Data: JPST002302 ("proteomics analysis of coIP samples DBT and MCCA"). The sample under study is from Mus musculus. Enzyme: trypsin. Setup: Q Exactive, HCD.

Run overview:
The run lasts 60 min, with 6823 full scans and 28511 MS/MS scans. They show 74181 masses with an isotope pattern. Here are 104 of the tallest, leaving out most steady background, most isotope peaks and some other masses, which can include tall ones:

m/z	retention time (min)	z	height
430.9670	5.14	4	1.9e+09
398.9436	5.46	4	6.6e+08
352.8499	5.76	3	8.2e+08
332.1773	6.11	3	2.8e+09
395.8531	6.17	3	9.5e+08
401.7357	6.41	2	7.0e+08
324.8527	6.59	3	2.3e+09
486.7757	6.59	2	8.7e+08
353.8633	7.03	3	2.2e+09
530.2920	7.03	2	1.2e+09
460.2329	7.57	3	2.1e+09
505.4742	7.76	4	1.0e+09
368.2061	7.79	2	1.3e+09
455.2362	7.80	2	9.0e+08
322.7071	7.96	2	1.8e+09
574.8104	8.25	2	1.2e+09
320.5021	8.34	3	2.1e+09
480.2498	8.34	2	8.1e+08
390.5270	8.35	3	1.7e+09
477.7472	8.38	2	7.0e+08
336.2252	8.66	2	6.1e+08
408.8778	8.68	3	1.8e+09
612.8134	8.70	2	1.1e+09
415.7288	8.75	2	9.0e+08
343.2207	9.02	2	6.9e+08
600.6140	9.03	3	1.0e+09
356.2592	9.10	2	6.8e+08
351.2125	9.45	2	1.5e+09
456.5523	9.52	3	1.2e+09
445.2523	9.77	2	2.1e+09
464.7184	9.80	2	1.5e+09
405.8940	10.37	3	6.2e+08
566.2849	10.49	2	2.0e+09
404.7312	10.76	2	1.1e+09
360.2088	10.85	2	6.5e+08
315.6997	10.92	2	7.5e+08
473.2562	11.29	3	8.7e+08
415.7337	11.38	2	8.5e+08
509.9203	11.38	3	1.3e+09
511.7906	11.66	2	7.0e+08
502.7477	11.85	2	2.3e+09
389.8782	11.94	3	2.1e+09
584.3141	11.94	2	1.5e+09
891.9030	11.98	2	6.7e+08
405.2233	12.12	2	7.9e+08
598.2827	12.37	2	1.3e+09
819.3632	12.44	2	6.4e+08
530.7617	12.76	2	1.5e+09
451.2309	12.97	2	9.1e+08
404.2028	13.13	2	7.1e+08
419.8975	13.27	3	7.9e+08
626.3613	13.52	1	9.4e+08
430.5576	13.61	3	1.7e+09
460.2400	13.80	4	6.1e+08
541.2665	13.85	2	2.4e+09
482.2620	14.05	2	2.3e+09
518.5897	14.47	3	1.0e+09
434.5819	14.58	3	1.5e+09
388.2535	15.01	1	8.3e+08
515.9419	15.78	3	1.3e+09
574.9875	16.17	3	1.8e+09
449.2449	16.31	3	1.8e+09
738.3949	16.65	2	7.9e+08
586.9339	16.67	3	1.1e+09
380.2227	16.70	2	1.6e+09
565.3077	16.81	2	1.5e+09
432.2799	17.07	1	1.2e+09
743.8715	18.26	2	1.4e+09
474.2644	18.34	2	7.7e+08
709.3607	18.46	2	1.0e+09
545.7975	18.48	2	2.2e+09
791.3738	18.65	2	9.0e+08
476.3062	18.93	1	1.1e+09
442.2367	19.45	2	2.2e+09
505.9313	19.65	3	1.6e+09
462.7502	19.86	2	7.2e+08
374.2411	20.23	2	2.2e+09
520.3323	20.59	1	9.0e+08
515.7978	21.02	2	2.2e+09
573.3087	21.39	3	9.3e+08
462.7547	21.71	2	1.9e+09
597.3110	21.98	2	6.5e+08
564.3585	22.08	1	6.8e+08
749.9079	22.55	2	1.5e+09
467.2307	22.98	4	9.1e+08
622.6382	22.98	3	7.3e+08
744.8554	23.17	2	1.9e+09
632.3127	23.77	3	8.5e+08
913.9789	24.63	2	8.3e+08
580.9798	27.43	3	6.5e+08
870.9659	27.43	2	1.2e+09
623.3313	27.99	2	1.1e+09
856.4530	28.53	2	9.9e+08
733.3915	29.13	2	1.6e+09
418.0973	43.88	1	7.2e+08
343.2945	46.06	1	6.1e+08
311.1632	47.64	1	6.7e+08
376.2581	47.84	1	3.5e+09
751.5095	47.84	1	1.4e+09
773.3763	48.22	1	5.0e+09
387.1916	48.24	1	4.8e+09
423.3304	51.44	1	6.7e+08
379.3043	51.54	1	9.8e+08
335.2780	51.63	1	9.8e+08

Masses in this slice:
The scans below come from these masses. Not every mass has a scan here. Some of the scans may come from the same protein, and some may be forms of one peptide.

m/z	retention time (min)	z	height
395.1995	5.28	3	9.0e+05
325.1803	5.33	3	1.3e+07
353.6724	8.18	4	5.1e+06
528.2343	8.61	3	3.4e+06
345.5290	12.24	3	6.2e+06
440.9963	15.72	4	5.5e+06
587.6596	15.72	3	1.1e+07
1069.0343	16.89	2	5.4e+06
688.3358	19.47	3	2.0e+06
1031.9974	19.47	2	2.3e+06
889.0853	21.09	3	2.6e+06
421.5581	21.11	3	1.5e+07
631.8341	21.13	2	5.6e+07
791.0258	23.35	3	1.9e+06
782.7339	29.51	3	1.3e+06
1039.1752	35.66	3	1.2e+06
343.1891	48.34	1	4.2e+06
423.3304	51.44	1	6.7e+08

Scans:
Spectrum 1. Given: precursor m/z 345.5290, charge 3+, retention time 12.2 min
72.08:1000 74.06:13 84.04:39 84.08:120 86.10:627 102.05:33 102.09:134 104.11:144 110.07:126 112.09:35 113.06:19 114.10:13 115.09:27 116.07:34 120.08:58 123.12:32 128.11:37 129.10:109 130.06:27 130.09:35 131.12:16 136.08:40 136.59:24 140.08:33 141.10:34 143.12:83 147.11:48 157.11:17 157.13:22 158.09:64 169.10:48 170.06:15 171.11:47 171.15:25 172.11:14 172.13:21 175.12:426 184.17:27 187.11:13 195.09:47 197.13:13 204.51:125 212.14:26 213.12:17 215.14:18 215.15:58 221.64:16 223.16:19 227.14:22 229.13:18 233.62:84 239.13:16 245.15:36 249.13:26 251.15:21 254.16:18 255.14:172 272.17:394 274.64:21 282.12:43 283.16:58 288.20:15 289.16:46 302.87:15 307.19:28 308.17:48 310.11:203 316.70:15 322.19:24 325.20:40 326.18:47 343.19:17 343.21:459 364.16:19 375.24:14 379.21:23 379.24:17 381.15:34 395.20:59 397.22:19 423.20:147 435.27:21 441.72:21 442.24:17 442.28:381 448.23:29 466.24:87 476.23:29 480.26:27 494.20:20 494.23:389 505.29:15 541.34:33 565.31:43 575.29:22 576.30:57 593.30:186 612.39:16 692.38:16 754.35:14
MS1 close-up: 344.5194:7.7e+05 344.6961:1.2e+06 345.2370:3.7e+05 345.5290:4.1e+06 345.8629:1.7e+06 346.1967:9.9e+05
Best candidate: RVSVVDFGR
Probability correct: 0.70
Not ruled out: RVSVDVFGR - 0.05; something else - 0.25
Marked peaks for the first candidate: immonium V = 72.08 | immonium R-NH3 = 112.09 | b2-NH3++ = 120.08 | y1-H2O = 157.11 | y1-NH3 = 158.09 | int. VS-H2O = 169.10 | b3++ = 172.11 | y1 = 175.12 | int. VS = 187.11 | b4++ = 221.64 | b3-H2O = 325.20 | b3-NH3 = 326.18 | b3 = 343.21 | y3 = 379.21 | b4 = 442.28 | y4-H2O = 476.23 | y4 = 494.23 | b5 = 541.34 | y5-H2O = 575.29 | y5 = 593.30

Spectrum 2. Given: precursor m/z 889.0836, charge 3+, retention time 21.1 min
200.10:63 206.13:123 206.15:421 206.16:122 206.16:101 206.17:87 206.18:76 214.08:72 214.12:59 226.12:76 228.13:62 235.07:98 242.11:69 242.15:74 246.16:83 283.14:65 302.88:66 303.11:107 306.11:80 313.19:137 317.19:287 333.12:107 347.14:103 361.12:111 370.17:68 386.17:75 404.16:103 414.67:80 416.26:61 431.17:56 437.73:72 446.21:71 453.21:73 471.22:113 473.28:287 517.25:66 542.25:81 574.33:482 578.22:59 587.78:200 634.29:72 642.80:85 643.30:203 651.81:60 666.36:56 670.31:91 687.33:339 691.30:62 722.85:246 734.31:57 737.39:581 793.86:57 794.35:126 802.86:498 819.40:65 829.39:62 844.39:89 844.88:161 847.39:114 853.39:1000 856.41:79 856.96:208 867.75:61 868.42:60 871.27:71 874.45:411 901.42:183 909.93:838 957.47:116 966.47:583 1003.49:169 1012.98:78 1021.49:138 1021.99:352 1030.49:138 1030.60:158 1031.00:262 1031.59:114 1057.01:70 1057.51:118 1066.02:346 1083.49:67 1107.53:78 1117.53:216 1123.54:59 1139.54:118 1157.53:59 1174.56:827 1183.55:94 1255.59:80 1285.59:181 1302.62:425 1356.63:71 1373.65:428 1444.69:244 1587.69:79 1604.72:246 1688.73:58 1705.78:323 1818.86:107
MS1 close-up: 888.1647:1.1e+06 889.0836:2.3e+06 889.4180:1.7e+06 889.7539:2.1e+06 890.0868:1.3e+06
Best candidate: GVGSSM[Oxidation]AQLLTC[Carbamidomethyl]AAQGNEHYTGVAAR
Probability correct: 0.99
Not ruled out: none
From: Talin-2 (Tln2, Q71LX4)
Marked peaks: int. AQ = 200.10 | b3 = 214.12 | int. GVA = 228.13 | int. SM[Oxidation] = 235.07 | int. QL = 242.15 | y2 = 246.16 | b4-H2O = 283.14 | int. C[Carbamidomethyl]AA = 303.11 | int. SM[Oxidation]A = 306.11 | int. AQL = 313.19 | y3 = 317.19 | int. TC[Carbamidomethyl]A = 333.12 | int. M[Oxidation]AQ = 347.14 | b5-H2O = 370.17 | int. TC[Carbamidomethyl]AA = 404.16 | y4 = 416.26 | int. C[Carbamidomethyl]AAQ = 431.17 | y8++ = 437.73 | int. LTC[Carbamidomethyl]A = 446.21 | b6-CH4SO = 471.22 | y5 = 473.28 | b7-CH4SO = 542.25 | y6 = 574.33 | y11++ = 587.78 | y12-H2O++ = 642.80 | y12-NH3++ = 643.30 | y12++ = 651.81 | b8-CH4SO = 670.31 | y13++ = 687.33 | y14++ = 722.85 | b8 = 734.31 | y7 = 737.39 | y15-H2O++ = 793.86 | y15-NH3++ = 794.35 | y15++ = 802.86 | a9 = 819.40 | b9-H2O = 829.39 | y16-H2O++ = 844.39 | y16-NH3++ = 844.88 | b9 = 847.39 | y16++ = 853.39 | prec-CH4SO+++ = 867.75 | y8 = 874.45 | y17-NH3++ = 901.42 | y17++ = 909.93 | y18-H2O++ = 957.47 | y18++ = 966.47 | y9 = 1003.49 | y19-H2O++ = 1021.49 | y19-NH3++ = 1021.99 | y19++ = 1030.49 | y19++ isotope = 1031.00 | y20-H2O++ = 1057.01 | y20-NH3++ = 1057.51 | y20++ = 1066.02 | y21-CH4SO++ = 1107.53 | y10 = 1117.53 | y21++ = 1139.54 | y11-NH3 = 1157.53 | y11 = 1174.56 | y12-NH3 = 1285.59 | y12 = 1302.62 | y13-NH3 = 1356.63 | y13 = 1373.65 | y14 = 1444.69 | y15-NH3 = 1587.69 | y15 = 1604.72 | y16-NH3 = 1688.73 | y16 = 1705.78 | y17 = 1818.86

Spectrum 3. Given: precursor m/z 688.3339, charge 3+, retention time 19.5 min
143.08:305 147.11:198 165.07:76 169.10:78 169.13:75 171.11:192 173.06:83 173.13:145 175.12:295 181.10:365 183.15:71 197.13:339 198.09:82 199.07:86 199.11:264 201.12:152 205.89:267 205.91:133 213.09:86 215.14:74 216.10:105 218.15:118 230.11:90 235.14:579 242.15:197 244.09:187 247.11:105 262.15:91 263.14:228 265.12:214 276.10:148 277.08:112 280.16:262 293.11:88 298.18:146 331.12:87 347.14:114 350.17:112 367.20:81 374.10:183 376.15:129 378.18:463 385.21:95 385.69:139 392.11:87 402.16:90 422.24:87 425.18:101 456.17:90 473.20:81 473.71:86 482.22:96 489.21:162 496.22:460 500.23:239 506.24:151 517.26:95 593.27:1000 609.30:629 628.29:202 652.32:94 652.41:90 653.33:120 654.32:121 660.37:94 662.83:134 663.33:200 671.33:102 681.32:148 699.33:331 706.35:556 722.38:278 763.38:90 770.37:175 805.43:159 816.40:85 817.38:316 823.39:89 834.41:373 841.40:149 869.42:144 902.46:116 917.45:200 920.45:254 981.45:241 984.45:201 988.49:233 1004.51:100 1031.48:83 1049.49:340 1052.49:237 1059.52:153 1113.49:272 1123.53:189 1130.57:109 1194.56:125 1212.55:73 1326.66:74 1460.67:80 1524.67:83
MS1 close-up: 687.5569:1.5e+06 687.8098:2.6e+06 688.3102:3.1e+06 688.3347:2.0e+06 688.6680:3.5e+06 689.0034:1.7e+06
Best candidate: AAVPTVSDQAAAM[Oxidation]QLSQC[Carbamidomethyl]AK
Probability correct: 0.99
Not ruled out: none
From: Talin-2 (Tln2, Q71LX4)
Marked peaks: b2 = 143.08 | y1 = 147.11 | y2-NH3 = 201.12 | y2 = 218.15 | b3 = 242.15 | int. VPT-H2O = 280.16 | int. VPT = 298.18 | int. SDQ = 331.12 | int. AM[Oxidation]Q = 347.14 | y3 = 378.18 | int. PTVS = 385.21 | int. SDQA = 402.16 | b5-H2O = 422.24 | y8-H2O++ = 482.22 | y4-NH3 = 489.21 | int. PTVSD = 500.23 | y4 = 506.24 | y5 = 593.27 | int. PTVSDQ = 628.29 | y6 = 706.35 | y7-H2O = 816.40 | y7-NH3 = 817.38 | y7 = 834.41 | y8-CH4SO = 917.45 | y8 = 981.45 | y9-CH4SO = 988.49 | y9 = 1052.49 | y10-CH4SO = 1059.52 | y10 = 1123.53 | y11 = 1194.56 | b13-NH3 = 1212.55 | y14-CH4SO = 1460.67 | y14 = 1524.67

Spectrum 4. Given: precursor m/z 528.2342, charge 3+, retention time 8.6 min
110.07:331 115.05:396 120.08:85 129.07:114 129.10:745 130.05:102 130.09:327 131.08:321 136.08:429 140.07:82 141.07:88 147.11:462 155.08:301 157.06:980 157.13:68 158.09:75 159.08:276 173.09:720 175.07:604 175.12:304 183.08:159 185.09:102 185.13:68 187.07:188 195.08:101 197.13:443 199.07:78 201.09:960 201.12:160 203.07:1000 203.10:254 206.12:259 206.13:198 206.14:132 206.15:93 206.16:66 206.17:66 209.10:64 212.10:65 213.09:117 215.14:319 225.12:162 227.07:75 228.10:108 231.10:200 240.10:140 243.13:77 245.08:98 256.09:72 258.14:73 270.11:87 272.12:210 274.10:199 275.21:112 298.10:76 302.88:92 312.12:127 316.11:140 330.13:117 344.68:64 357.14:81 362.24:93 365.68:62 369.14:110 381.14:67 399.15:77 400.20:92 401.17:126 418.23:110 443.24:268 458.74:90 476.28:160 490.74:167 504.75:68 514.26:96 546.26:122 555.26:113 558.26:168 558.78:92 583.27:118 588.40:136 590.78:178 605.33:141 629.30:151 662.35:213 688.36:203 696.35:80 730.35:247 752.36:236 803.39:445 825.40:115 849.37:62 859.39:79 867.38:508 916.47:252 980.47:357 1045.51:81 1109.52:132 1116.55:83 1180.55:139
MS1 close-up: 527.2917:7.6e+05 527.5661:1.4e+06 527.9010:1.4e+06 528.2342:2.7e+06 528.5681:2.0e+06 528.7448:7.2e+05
Best candidate: SDAEAEIDM[Oxidation]ENSKK
Probability correct: 0.99
Not ruled out: none
From: Talin-2 (Tln2, Q71LX4)
Marked peaks: y1-H2O = 129.10 | y1-NH3 = 130.09 | y1 = 147.11 | a2 = 175.07 | b2 = 203.07 | b3-H2O = 256.09 | int. AEA = 272.12 | b3 = 274.10 | y2 = 275.21 | int. DAE-H2O = 298.10 | int. EAE-H2O = 312.12 | int. DAE = 316.11 | int. EAE = 330.13 | y3 = 362.24 | int. AEAE = 401.17 | y8-CH4SO++ = 458.74 | y4 = 476.28 | y8++ = 490.74 | y9-H2O++ = 546.26 | y9++ = 555.26 | y10-CH4SO++ = 558.78 | y10++ = 590.78 | y5 = 605.33 | y6-CH4SO = 688.36 | y6 = 752.36 | y7-CH4SO = 803.39 | y7-H2O = 849.37 | y7 = 867.38 | y8-CH4SO = 916.47 | y8 = 980.47 | y9-CH4SO = 1045.51 | y9 = 1109.52 | y10-CH4SO = 1116.55 | y10 = 1180.55

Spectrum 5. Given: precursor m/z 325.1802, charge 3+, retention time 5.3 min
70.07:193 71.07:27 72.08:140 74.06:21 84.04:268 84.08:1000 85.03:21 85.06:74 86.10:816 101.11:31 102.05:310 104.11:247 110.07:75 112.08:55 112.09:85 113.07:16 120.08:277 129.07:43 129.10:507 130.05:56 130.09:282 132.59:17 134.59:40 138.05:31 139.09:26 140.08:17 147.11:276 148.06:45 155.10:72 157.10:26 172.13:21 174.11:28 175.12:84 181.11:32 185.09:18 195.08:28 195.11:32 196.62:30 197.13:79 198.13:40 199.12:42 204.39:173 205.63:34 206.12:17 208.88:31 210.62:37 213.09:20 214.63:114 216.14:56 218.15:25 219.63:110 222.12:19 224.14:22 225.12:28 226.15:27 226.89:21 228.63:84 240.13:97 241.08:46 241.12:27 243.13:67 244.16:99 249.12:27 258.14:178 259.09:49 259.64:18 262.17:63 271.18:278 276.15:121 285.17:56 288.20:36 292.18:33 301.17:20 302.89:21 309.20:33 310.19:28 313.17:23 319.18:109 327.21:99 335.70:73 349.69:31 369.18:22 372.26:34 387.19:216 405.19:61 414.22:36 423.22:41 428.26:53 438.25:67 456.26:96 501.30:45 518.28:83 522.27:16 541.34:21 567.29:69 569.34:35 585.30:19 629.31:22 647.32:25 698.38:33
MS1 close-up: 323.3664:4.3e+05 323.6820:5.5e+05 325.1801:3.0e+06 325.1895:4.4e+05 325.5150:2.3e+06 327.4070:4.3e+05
Best candidate: ARVEELEK
Probability correct: 0.95
Not ruled out: none
From: Collagen alpha-1(XVII) chain (Col17a1, Q07563)
Marked peaks: immonium V = 72.08 | y1++ = 74.06 | immonium E-H2O = 84.04 | immonium K-NH3 = 84.08 | immonium L/I = 86.10 | immonium K = 101.11 | immonium E = 102.05 | immonium R-NH3 = 112.09 | y1-H2O = 129.10 | y1-NH3 = 130.09 | y1 = 147.11 | b3-H2O++ = 155.10 | b4-H2O++ = 219.63 | b4++ = 228.63 | y2-H2O = 258.14 | y4++ = 259.64 | y2 = 276.15 | b3-H2O = 309.20 | b3-NH3 = 310.19 | prec-H2O+++ = 319.18 | b3 = 327.21 | b6++ = 349.69 | b7++ = 414.22 | a4 = 428.26 | b4-H2O = 438.25 | b4 = 456.26 | y4 = 518.28 | b5-H2O = 567.29 | b5 = 585.30 | y5-H2O = 629.31 | y5 = 647.32 | b6 = 698.38

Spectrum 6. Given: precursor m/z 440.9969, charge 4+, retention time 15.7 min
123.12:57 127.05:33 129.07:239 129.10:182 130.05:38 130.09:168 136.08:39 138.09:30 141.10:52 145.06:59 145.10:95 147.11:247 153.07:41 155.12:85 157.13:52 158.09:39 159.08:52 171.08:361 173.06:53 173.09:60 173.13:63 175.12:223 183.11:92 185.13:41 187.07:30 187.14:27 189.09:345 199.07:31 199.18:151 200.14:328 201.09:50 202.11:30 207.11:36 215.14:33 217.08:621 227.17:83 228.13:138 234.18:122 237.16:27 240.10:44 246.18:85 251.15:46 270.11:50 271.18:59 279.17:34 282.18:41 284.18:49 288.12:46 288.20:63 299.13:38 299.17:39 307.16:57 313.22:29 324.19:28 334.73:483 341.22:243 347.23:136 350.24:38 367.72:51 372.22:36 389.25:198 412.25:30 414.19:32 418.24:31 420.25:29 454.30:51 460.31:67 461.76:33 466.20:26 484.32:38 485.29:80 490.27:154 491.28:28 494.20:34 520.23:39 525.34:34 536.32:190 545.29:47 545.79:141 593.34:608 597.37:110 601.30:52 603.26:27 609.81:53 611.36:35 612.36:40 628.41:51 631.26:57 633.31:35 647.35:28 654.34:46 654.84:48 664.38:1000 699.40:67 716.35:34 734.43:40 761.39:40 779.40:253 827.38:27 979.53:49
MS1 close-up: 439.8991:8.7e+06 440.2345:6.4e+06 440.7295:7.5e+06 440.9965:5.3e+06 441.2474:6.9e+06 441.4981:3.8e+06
Best candidate: NLLLAEQGSTHHITVK
Probability correct: 0.99
Not ruled out: none
From: Desmoplakin (Dsp, E9Q557)
Marked peaks: y1-H2O = 129.10 | y1-NH3 = 130.09 | y1 = 147.11 | a2 = 200.14 | b2 = 228.13 | y2 = 246.18 | a3 = 313.22 | b3-NH3 = 324.19 | b3 = 341.22 | y3 = 347.23 | y6++ = 367.72 | y7++ = 418.24 | b4 = 454.30 | y4 = 460.31 | y8++ = 461.76 | y9++ = 490.27 | b5 = 525.34 | y10-H2O++ = 545.29 | y10-NH3++ = 545.79 | y5 = 597.37 | y11-H2O++ = 609.81 | y12++ = 654.34 | y12++ isotope = 654.84 | y6 = 734.43 | y9 = 979.53
Another precursor seems to contribute: TDAGFTLR, 2+, precursor 440.73. Ions: y1 = 175.12 | b2 = 217.08 | b3 = 288.12 | y2 = 288.20 | y3 = 389.25 | y4 = 536.32 | y5 = 593.34 | y6 = 664.38 | y7 = 779.40

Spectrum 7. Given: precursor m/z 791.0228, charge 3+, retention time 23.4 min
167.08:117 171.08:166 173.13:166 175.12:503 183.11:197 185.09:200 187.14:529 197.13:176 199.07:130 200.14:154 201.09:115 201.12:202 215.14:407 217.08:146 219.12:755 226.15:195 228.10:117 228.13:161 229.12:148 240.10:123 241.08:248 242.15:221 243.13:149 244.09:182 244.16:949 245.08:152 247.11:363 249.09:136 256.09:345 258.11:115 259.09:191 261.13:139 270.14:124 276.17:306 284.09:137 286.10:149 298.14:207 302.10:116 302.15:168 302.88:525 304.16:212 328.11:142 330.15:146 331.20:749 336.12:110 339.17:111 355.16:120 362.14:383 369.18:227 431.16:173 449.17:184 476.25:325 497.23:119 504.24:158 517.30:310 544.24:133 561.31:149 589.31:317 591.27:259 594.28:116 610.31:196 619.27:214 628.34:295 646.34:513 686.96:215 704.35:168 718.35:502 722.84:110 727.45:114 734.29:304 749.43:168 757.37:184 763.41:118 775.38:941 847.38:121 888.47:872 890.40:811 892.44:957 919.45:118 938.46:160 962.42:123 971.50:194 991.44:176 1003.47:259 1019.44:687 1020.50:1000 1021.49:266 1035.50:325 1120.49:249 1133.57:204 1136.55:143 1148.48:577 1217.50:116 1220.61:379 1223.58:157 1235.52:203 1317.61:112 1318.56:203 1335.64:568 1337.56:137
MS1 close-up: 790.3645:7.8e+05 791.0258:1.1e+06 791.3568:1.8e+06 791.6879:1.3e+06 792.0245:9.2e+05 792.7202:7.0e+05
Best candidate: DRFGLEGDEESTM[Oxidation]LEESVSPK
Probability correct: 0.99
Not ruled out: none
From: Talin-2 (Tln2, Q71LX4)
Marked peaks: y2-H2O = 226.15 | y2 = 244.16 | int. EGD-H2O = 284.09 | int. EGD = 302.10 | y3 = 331.20 | y5 = 517.30 | a5 = 561.31 | b5 = 589.31 | y6 = 646.34 | b6 = 718.35 | b7 = 775.38 | y8 = 888.47 | b8 = 890.40 | y9-CH4SO = 971.50 | a9 = 991.44 | b9 = 1019.44 | y9 = 1035.50 | a10 = 1120.49 | y10 = 1136.55 | b10 = 1148.48 | b11-H2O = 1217.50 | y11 = 1223.58 | b11 = 1235.52 | b12-H2O = 1318.56
Another precursor seems to contribute: M[Oxidation]VDSLQTSLDAETR, 2+, precursor 791.38. Ions: y1 = 175.12 | b2 = 247.11 | y2 = 276.17 | b3 = 362.14 | b4 = 449.17 | y5 = 591.27 | y6 = 704.35 | y8 = 892.44 | y9 = 1020.50 | y10 = 1133.57 | y11 = 1220.61 | y12 = 1335.64

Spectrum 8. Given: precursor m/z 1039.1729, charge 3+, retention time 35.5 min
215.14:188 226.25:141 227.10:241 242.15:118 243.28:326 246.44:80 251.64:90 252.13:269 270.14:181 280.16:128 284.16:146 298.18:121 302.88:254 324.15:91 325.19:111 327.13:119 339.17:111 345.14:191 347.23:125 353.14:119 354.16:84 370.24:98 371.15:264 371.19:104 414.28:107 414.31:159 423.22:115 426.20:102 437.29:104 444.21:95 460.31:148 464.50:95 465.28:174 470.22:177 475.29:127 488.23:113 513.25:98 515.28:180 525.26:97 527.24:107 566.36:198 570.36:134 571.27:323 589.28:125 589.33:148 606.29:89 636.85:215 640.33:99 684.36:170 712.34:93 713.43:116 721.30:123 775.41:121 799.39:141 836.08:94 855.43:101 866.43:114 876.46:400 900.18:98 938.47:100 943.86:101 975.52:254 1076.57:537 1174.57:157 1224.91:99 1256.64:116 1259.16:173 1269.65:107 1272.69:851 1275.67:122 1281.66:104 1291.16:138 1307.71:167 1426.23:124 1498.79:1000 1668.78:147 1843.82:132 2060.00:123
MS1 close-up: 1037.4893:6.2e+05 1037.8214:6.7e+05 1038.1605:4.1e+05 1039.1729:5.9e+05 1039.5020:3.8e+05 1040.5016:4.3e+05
Best candidate: unassigned

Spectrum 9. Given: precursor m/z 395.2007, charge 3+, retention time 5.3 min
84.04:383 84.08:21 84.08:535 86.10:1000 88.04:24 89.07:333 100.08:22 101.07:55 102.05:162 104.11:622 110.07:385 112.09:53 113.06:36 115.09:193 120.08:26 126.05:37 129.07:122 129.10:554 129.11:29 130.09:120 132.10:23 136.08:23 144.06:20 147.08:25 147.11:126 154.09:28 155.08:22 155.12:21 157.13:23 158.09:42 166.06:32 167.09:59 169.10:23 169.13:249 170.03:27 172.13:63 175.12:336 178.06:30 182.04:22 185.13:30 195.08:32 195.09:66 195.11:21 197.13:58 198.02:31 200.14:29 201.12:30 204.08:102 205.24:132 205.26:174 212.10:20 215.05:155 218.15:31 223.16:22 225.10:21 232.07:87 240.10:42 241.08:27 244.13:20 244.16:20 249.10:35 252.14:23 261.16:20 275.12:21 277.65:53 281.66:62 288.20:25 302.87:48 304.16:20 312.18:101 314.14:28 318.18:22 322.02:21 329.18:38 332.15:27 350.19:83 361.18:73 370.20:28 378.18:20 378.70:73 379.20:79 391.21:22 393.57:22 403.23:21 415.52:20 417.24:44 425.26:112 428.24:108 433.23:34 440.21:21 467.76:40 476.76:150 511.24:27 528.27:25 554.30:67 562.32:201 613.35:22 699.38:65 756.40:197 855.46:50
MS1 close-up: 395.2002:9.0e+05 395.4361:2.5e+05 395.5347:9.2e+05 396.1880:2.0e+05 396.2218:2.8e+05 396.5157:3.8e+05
Best candidate: AC[Carbamidomethyl]PVGHHLHR
Probability correct: 0.99
Not ruled out: none
From: Latent-transforming growth factor beta-binding protein 4 (Ltbp4, Q8K4G1)
Marked peaks: immonium L/I = 86.10 | immonium H = 110.07 | immonium R-NH3 = 112.09 | y1-NH3 = 158.09 | y1 = 175.12 | a2 = 204.08 | b2 = 232.07 | y4++ = 281.66 | y2 = 312.18 | y8+++ = 318.18 | int. GHH = 332.15 | y5++ = 350.19 | y6++ = 378.70 | int. PVGH = 391.21 | y3 = 425.26 | y7++ = 428.24 | y8++ = 476.76 | int. PVGHH = 528.27 | y4 = 562.32 | y5 = 699.38 | y6 = 756.40 | y7 = 855.46

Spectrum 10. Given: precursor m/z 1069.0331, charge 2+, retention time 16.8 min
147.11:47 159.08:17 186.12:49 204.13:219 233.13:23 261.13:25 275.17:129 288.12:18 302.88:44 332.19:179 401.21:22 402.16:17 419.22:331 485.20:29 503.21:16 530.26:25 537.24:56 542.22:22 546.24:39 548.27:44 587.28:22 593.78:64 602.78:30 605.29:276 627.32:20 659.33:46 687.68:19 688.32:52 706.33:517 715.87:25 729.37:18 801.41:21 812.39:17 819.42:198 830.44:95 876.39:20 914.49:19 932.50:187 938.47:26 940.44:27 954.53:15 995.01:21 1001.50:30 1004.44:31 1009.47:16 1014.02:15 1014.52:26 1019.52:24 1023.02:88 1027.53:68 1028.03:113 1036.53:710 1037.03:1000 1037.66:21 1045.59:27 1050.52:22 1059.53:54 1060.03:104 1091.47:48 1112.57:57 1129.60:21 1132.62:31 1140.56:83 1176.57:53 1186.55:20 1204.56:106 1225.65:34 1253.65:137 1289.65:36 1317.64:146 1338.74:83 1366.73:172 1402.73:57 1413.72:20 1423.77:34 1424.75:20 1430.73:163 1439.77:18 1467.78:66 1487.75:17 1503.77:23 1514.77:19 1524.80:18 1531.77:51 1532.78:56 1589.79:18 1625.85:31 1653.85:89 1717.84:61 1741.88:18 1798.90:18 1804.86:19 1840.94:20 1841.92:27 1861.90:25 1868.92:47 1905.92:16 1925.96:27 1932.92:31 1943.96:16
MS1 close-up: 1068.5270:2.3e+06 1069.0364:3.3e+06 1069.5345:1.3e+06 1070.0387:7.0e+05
Best candidate: unassigned

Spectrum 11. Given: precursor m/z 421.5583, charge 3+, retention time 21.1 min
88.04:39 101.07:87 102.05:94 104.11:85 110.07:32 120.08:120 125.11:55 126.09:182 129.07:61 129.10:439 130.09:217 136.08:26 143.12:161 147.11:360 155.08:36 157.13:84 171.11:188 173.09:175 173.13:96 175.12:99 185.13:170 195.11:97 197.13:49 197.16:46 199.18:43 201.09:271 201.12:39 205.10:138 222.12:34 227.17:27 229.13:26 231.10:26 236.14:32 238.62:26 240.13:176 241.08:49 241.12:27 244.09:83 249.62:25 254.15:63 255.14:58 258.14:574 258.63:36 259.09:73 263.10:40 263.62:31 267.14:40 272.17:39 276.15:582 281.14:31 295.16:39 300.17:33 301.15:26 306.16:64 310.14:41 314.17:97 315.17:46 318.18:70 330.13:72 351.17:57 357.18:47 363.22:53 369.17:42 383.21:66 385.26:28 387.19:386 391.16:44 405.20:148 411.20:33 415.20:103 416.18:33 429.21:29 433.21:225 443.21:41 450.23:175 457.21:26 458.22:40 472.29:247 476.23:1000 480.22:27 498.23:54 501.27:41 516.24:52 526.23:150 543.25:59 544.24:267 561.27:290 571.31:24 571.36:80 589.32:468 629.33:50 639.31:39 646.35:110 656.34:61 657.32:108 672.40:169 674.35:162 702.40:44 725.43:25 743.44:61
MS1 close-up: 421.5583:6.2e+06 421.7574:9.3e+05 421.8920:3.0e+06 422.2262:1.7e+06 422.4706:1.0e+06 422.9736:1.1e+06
Best candidate: STRESLIAEEK
Probability correct: 0.99
Not ruled out: none
From: Phospholipid phosphatase-related protein type 1 (Plppr1, Q8BFZ2)
Marked peaks: immonium E = 102.05 | y1-H2O = 129.10 | y1-NH3 = 130.09 | y1 = 147.11 | int. IA-CO = 157.13 | int. AE-CO = 173.09 | int. SL-CO = 173.13 | int. IA = 185.13 | int. LI-CO = 199.18 | int. AE = 201.09 | int. SL = 201.12 | int. LI = 227.17 | int. EE-CO = 231.10 | y4++ = 238.62 | int. EE-H2O = 241.08 | y2-H2O = 258.14 | int. EE = 259.09 | y2 = 276.15 | b5++ = 281.14 | y5++ = 295.16 | int. IAE = 314.17 | int. AEE = 330.13 | y3-H2O = 387.19 | y3 = 405.20 | int. IAEE = 443.21 | b4-NH3 = 457.21 | y4-H2O = 458.22 | y4 = 476.23 | b5-H2O = 543.25 | b5-NH3 = 544.24 | b5 = 561.27 | y5-H2O = 571.31 | y5 = 589.32 | a6 = 646.35 | b6-H2O = 656.34 | b6-NH3 = 657.32 | b6 = 674.35 | y6 = 702.40

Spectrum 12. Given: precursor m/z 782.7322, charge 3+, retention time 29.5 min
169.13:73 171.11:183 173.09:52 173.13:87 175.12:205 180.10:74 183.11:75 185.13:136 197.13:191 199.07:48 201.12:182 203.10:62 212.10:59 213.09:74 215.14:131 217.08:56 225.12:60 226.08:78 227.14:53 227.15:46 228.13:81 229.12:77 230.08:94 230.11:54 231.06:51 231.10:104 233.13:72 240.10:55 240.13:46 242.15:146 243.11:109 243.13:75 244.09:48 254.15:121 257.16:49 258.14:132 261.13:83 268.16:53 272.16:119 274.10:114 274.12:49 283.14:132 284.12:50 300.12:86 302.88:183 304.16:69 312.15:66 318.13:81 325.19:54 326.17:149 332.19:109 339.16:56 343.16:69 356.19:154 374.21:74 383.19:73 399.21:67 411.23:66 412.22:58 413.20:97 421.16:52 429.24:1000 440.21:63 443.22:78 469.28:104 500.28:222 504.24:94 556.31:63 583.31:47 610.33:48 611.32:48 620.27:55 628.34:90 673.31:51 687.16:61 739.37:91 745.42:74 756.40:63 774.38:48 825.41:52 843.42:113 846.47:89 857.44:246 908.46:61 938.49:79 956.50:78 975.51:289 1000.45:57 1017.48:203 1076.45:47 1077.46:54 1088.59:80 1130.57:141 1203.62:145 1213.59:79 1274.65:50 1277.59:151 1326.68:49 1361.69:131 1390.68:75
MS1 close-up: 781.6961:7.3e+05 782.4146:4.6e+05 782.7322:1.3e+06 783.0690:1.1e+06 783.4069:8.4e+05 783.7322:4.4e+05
Best candidate: AVTESINQLIM[Oxidation]LC[Carbamidomethyl]TQQAPGQK
Probability correct: 0.99
Not ruled out: none
From: Talin-2 (Tln2, Q71LX4)
Marked peaks: b2 = 171.11 | b3-H2O = 254.15 | y2-H2O = 257.16 | y2-NH3 = 258.14 | b3 = 272.16 | int. PGQ = 283.14 | int. TES-H2O = 300.12 | int. TES = 318.13 | y3 = 332.19 | int. INQ = 356.19 | int. LIM[Oxidation] = 374.21 | b4-H2O = 383.19 | y4-H2O = 411.23 | y4-NH3 = 412.22 | int. M[Oxidation]LC[Carbamidomethyl] = 421.16 | y4 = 429.24 | int. SINQ = 443.22 | int. INQL = 469.28 | y5 = 500.28 | b6-H2O = 583.31 | y6-NH3 = 611.32 | y6 = 628.34 | y7-NH3 = 739.37 | y7 = 756.40 | b8-H2O = 825.41 | b8 = 843.42 | y8 = 857.44 | b9-H2O = 938.49 | b9 = 956.50 | y9-NH3 = 1000.45 | y9 = 1017.48 | y10 = 1130.57 | y11-CH4SO = 1213.59 | y11 = 1277.59 | y12-CH4SO = 1326.68 | y12 = 1390.68

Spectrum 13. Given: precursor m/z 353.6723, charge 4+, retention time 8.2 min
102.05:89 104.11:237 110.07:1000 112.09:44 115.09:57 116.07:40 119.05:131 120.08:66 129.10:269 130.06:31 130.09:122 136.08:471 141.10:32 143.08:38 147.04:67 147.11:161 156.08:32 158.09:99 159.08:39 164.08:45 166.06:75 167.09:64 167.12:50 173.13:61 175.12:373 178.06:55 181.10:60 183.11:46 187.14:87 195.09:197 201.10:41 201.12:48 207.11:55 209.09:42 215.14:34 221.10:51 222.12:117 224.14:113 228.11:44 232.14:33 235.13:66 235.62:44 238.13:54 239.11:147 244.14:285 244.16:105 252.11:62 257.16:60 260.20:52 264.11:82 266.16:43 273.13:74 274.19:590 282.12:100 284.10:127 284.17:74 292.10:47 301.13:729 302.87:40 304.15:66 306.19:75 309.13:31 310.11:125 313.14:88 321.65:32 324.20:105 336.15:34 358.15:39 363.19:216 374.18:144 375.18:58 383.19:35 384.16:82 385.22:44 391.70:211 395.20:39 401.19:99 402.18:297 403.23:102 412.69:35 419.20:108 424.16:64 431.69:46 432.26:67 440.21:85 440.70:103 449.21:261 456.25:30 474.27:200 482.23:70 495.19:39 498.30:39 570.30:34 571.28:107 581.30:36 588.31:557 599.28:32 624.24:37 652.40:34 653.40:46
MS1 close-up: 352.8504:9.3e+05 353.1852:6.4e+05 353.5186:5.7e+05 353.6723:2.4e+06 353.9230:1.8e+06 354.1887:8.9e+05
Best candidate: YHTIN[Deamidated]GHNAEVR
Probability correct: 0.99
Not ruled out: none
From: Heterogeneous nuclear ribonucleoproteins A2/B1 (Hnrnpa2b1, O88569)
Marked peaks: immonium E = 102.05 | immonium H = 110.07 | immonium R-NH3 = 112.09 | immonium Y = 136.08 | y1-NH3 = 158.09 | int. GH-CO = 167.09 | y1 = 175.12 | int. TI-CO = 187.14 | int. GH = 195.09 | int. TI = 215.14 | int. HT-H2O = 221.10 | int. HT = 239.11 | int. HN = 252.11 | y2-NH3 = 257.16 | a2 = 273.13 | y2 = 274.19 | b2 = 301.13 | int. GHN = 309.13 | int. N[Deamidated]GH = 310.11 | y6++ = 363.19 | a3 = 374.18 | y7-NH3++ = 383.19 | b3-H2O = 384.16 | y3-H2O = 385.22 | y7++ = 391.70 | b3 = 402.18 | y3 = 403.23 | b7++ = 412.69 | int. N[Deamidated]GHN = 424.16 | y8-H2O++ = 440.21 | y8-NH3++ = 440.70 | y8++ = 449.21 | y4-H2O = 456.25 | y4 = 474.27 | y5-H2O = 570.30 | y5-NH3 = 571.28 | y5 = 588.31

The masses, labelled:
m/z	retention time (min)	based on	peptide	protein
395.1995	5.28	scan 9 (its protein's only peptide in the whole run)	AC[Carbamidomethyl]PVGHHLHR	Ltbp4 (rests on one peptide)
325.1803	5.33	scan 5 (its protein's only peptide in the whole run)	ARVEELEK	Col17a1 (rests on one peptide)
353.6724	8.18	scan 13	YHTIN[Deamidated]GHNAEVR	Hnrnpa2b1
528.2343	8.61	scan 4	SDAEAEIDM[Oxidation]ENSKK	Tln2
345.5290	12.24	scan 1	RVSVVDFGR (uncertain)	-
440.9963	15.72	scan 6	NLLLAEQGSTHHITVK	Dsp
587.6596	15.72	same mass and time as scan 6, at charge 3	NLLLAEQGSTHHITVK	Dsp
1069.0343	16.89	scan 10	unassigned	-
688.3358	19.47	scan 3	AAVPTVSDQAAAM[Oxidation]QLSQC[Carbamidomethyl]AK	Tln2
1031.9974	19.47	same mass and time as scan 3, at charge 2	AAVPTVSDQAAAM[Oxidation]QLSQC[Carbamidomethyl]AK	Tln2
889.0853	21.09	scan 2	GVGSSM[Oxidation]AQLLTC[Carbamidomethyl]AAQGNEHYTGVAAR	Tln2
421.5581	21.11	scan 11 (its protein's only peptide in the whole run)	STRESLIAEEK	Plppr1 (rests on one peptide)
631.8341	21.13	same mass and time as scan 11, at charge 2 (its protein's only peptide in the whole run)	STRESLIAEEK	Plppr1 (rests on one peptide)
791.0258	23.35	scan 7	DRFGLEGDEESTM[Oxidation]LEESVSPK	Tln2
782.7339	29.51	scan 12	AVTESINQLIM[Oxidation]LC[Carbamidomethyl]TQQAPGQK	Tln2
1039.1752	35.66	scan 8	unassigned	-
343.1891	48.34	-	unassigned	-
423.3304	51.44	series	probably an ethoxylated polymer, one of a series with steps of C2H4O	-

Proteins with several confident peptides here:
- Scans 2, 3, 4, 7 and 12: 5 peptides of Talin-2 (Tln2, Q71LX4). These scans cover residues 410-430, 846-859, 1009-1028, 1100-1125 and 1344-1364 of its 2375 residues.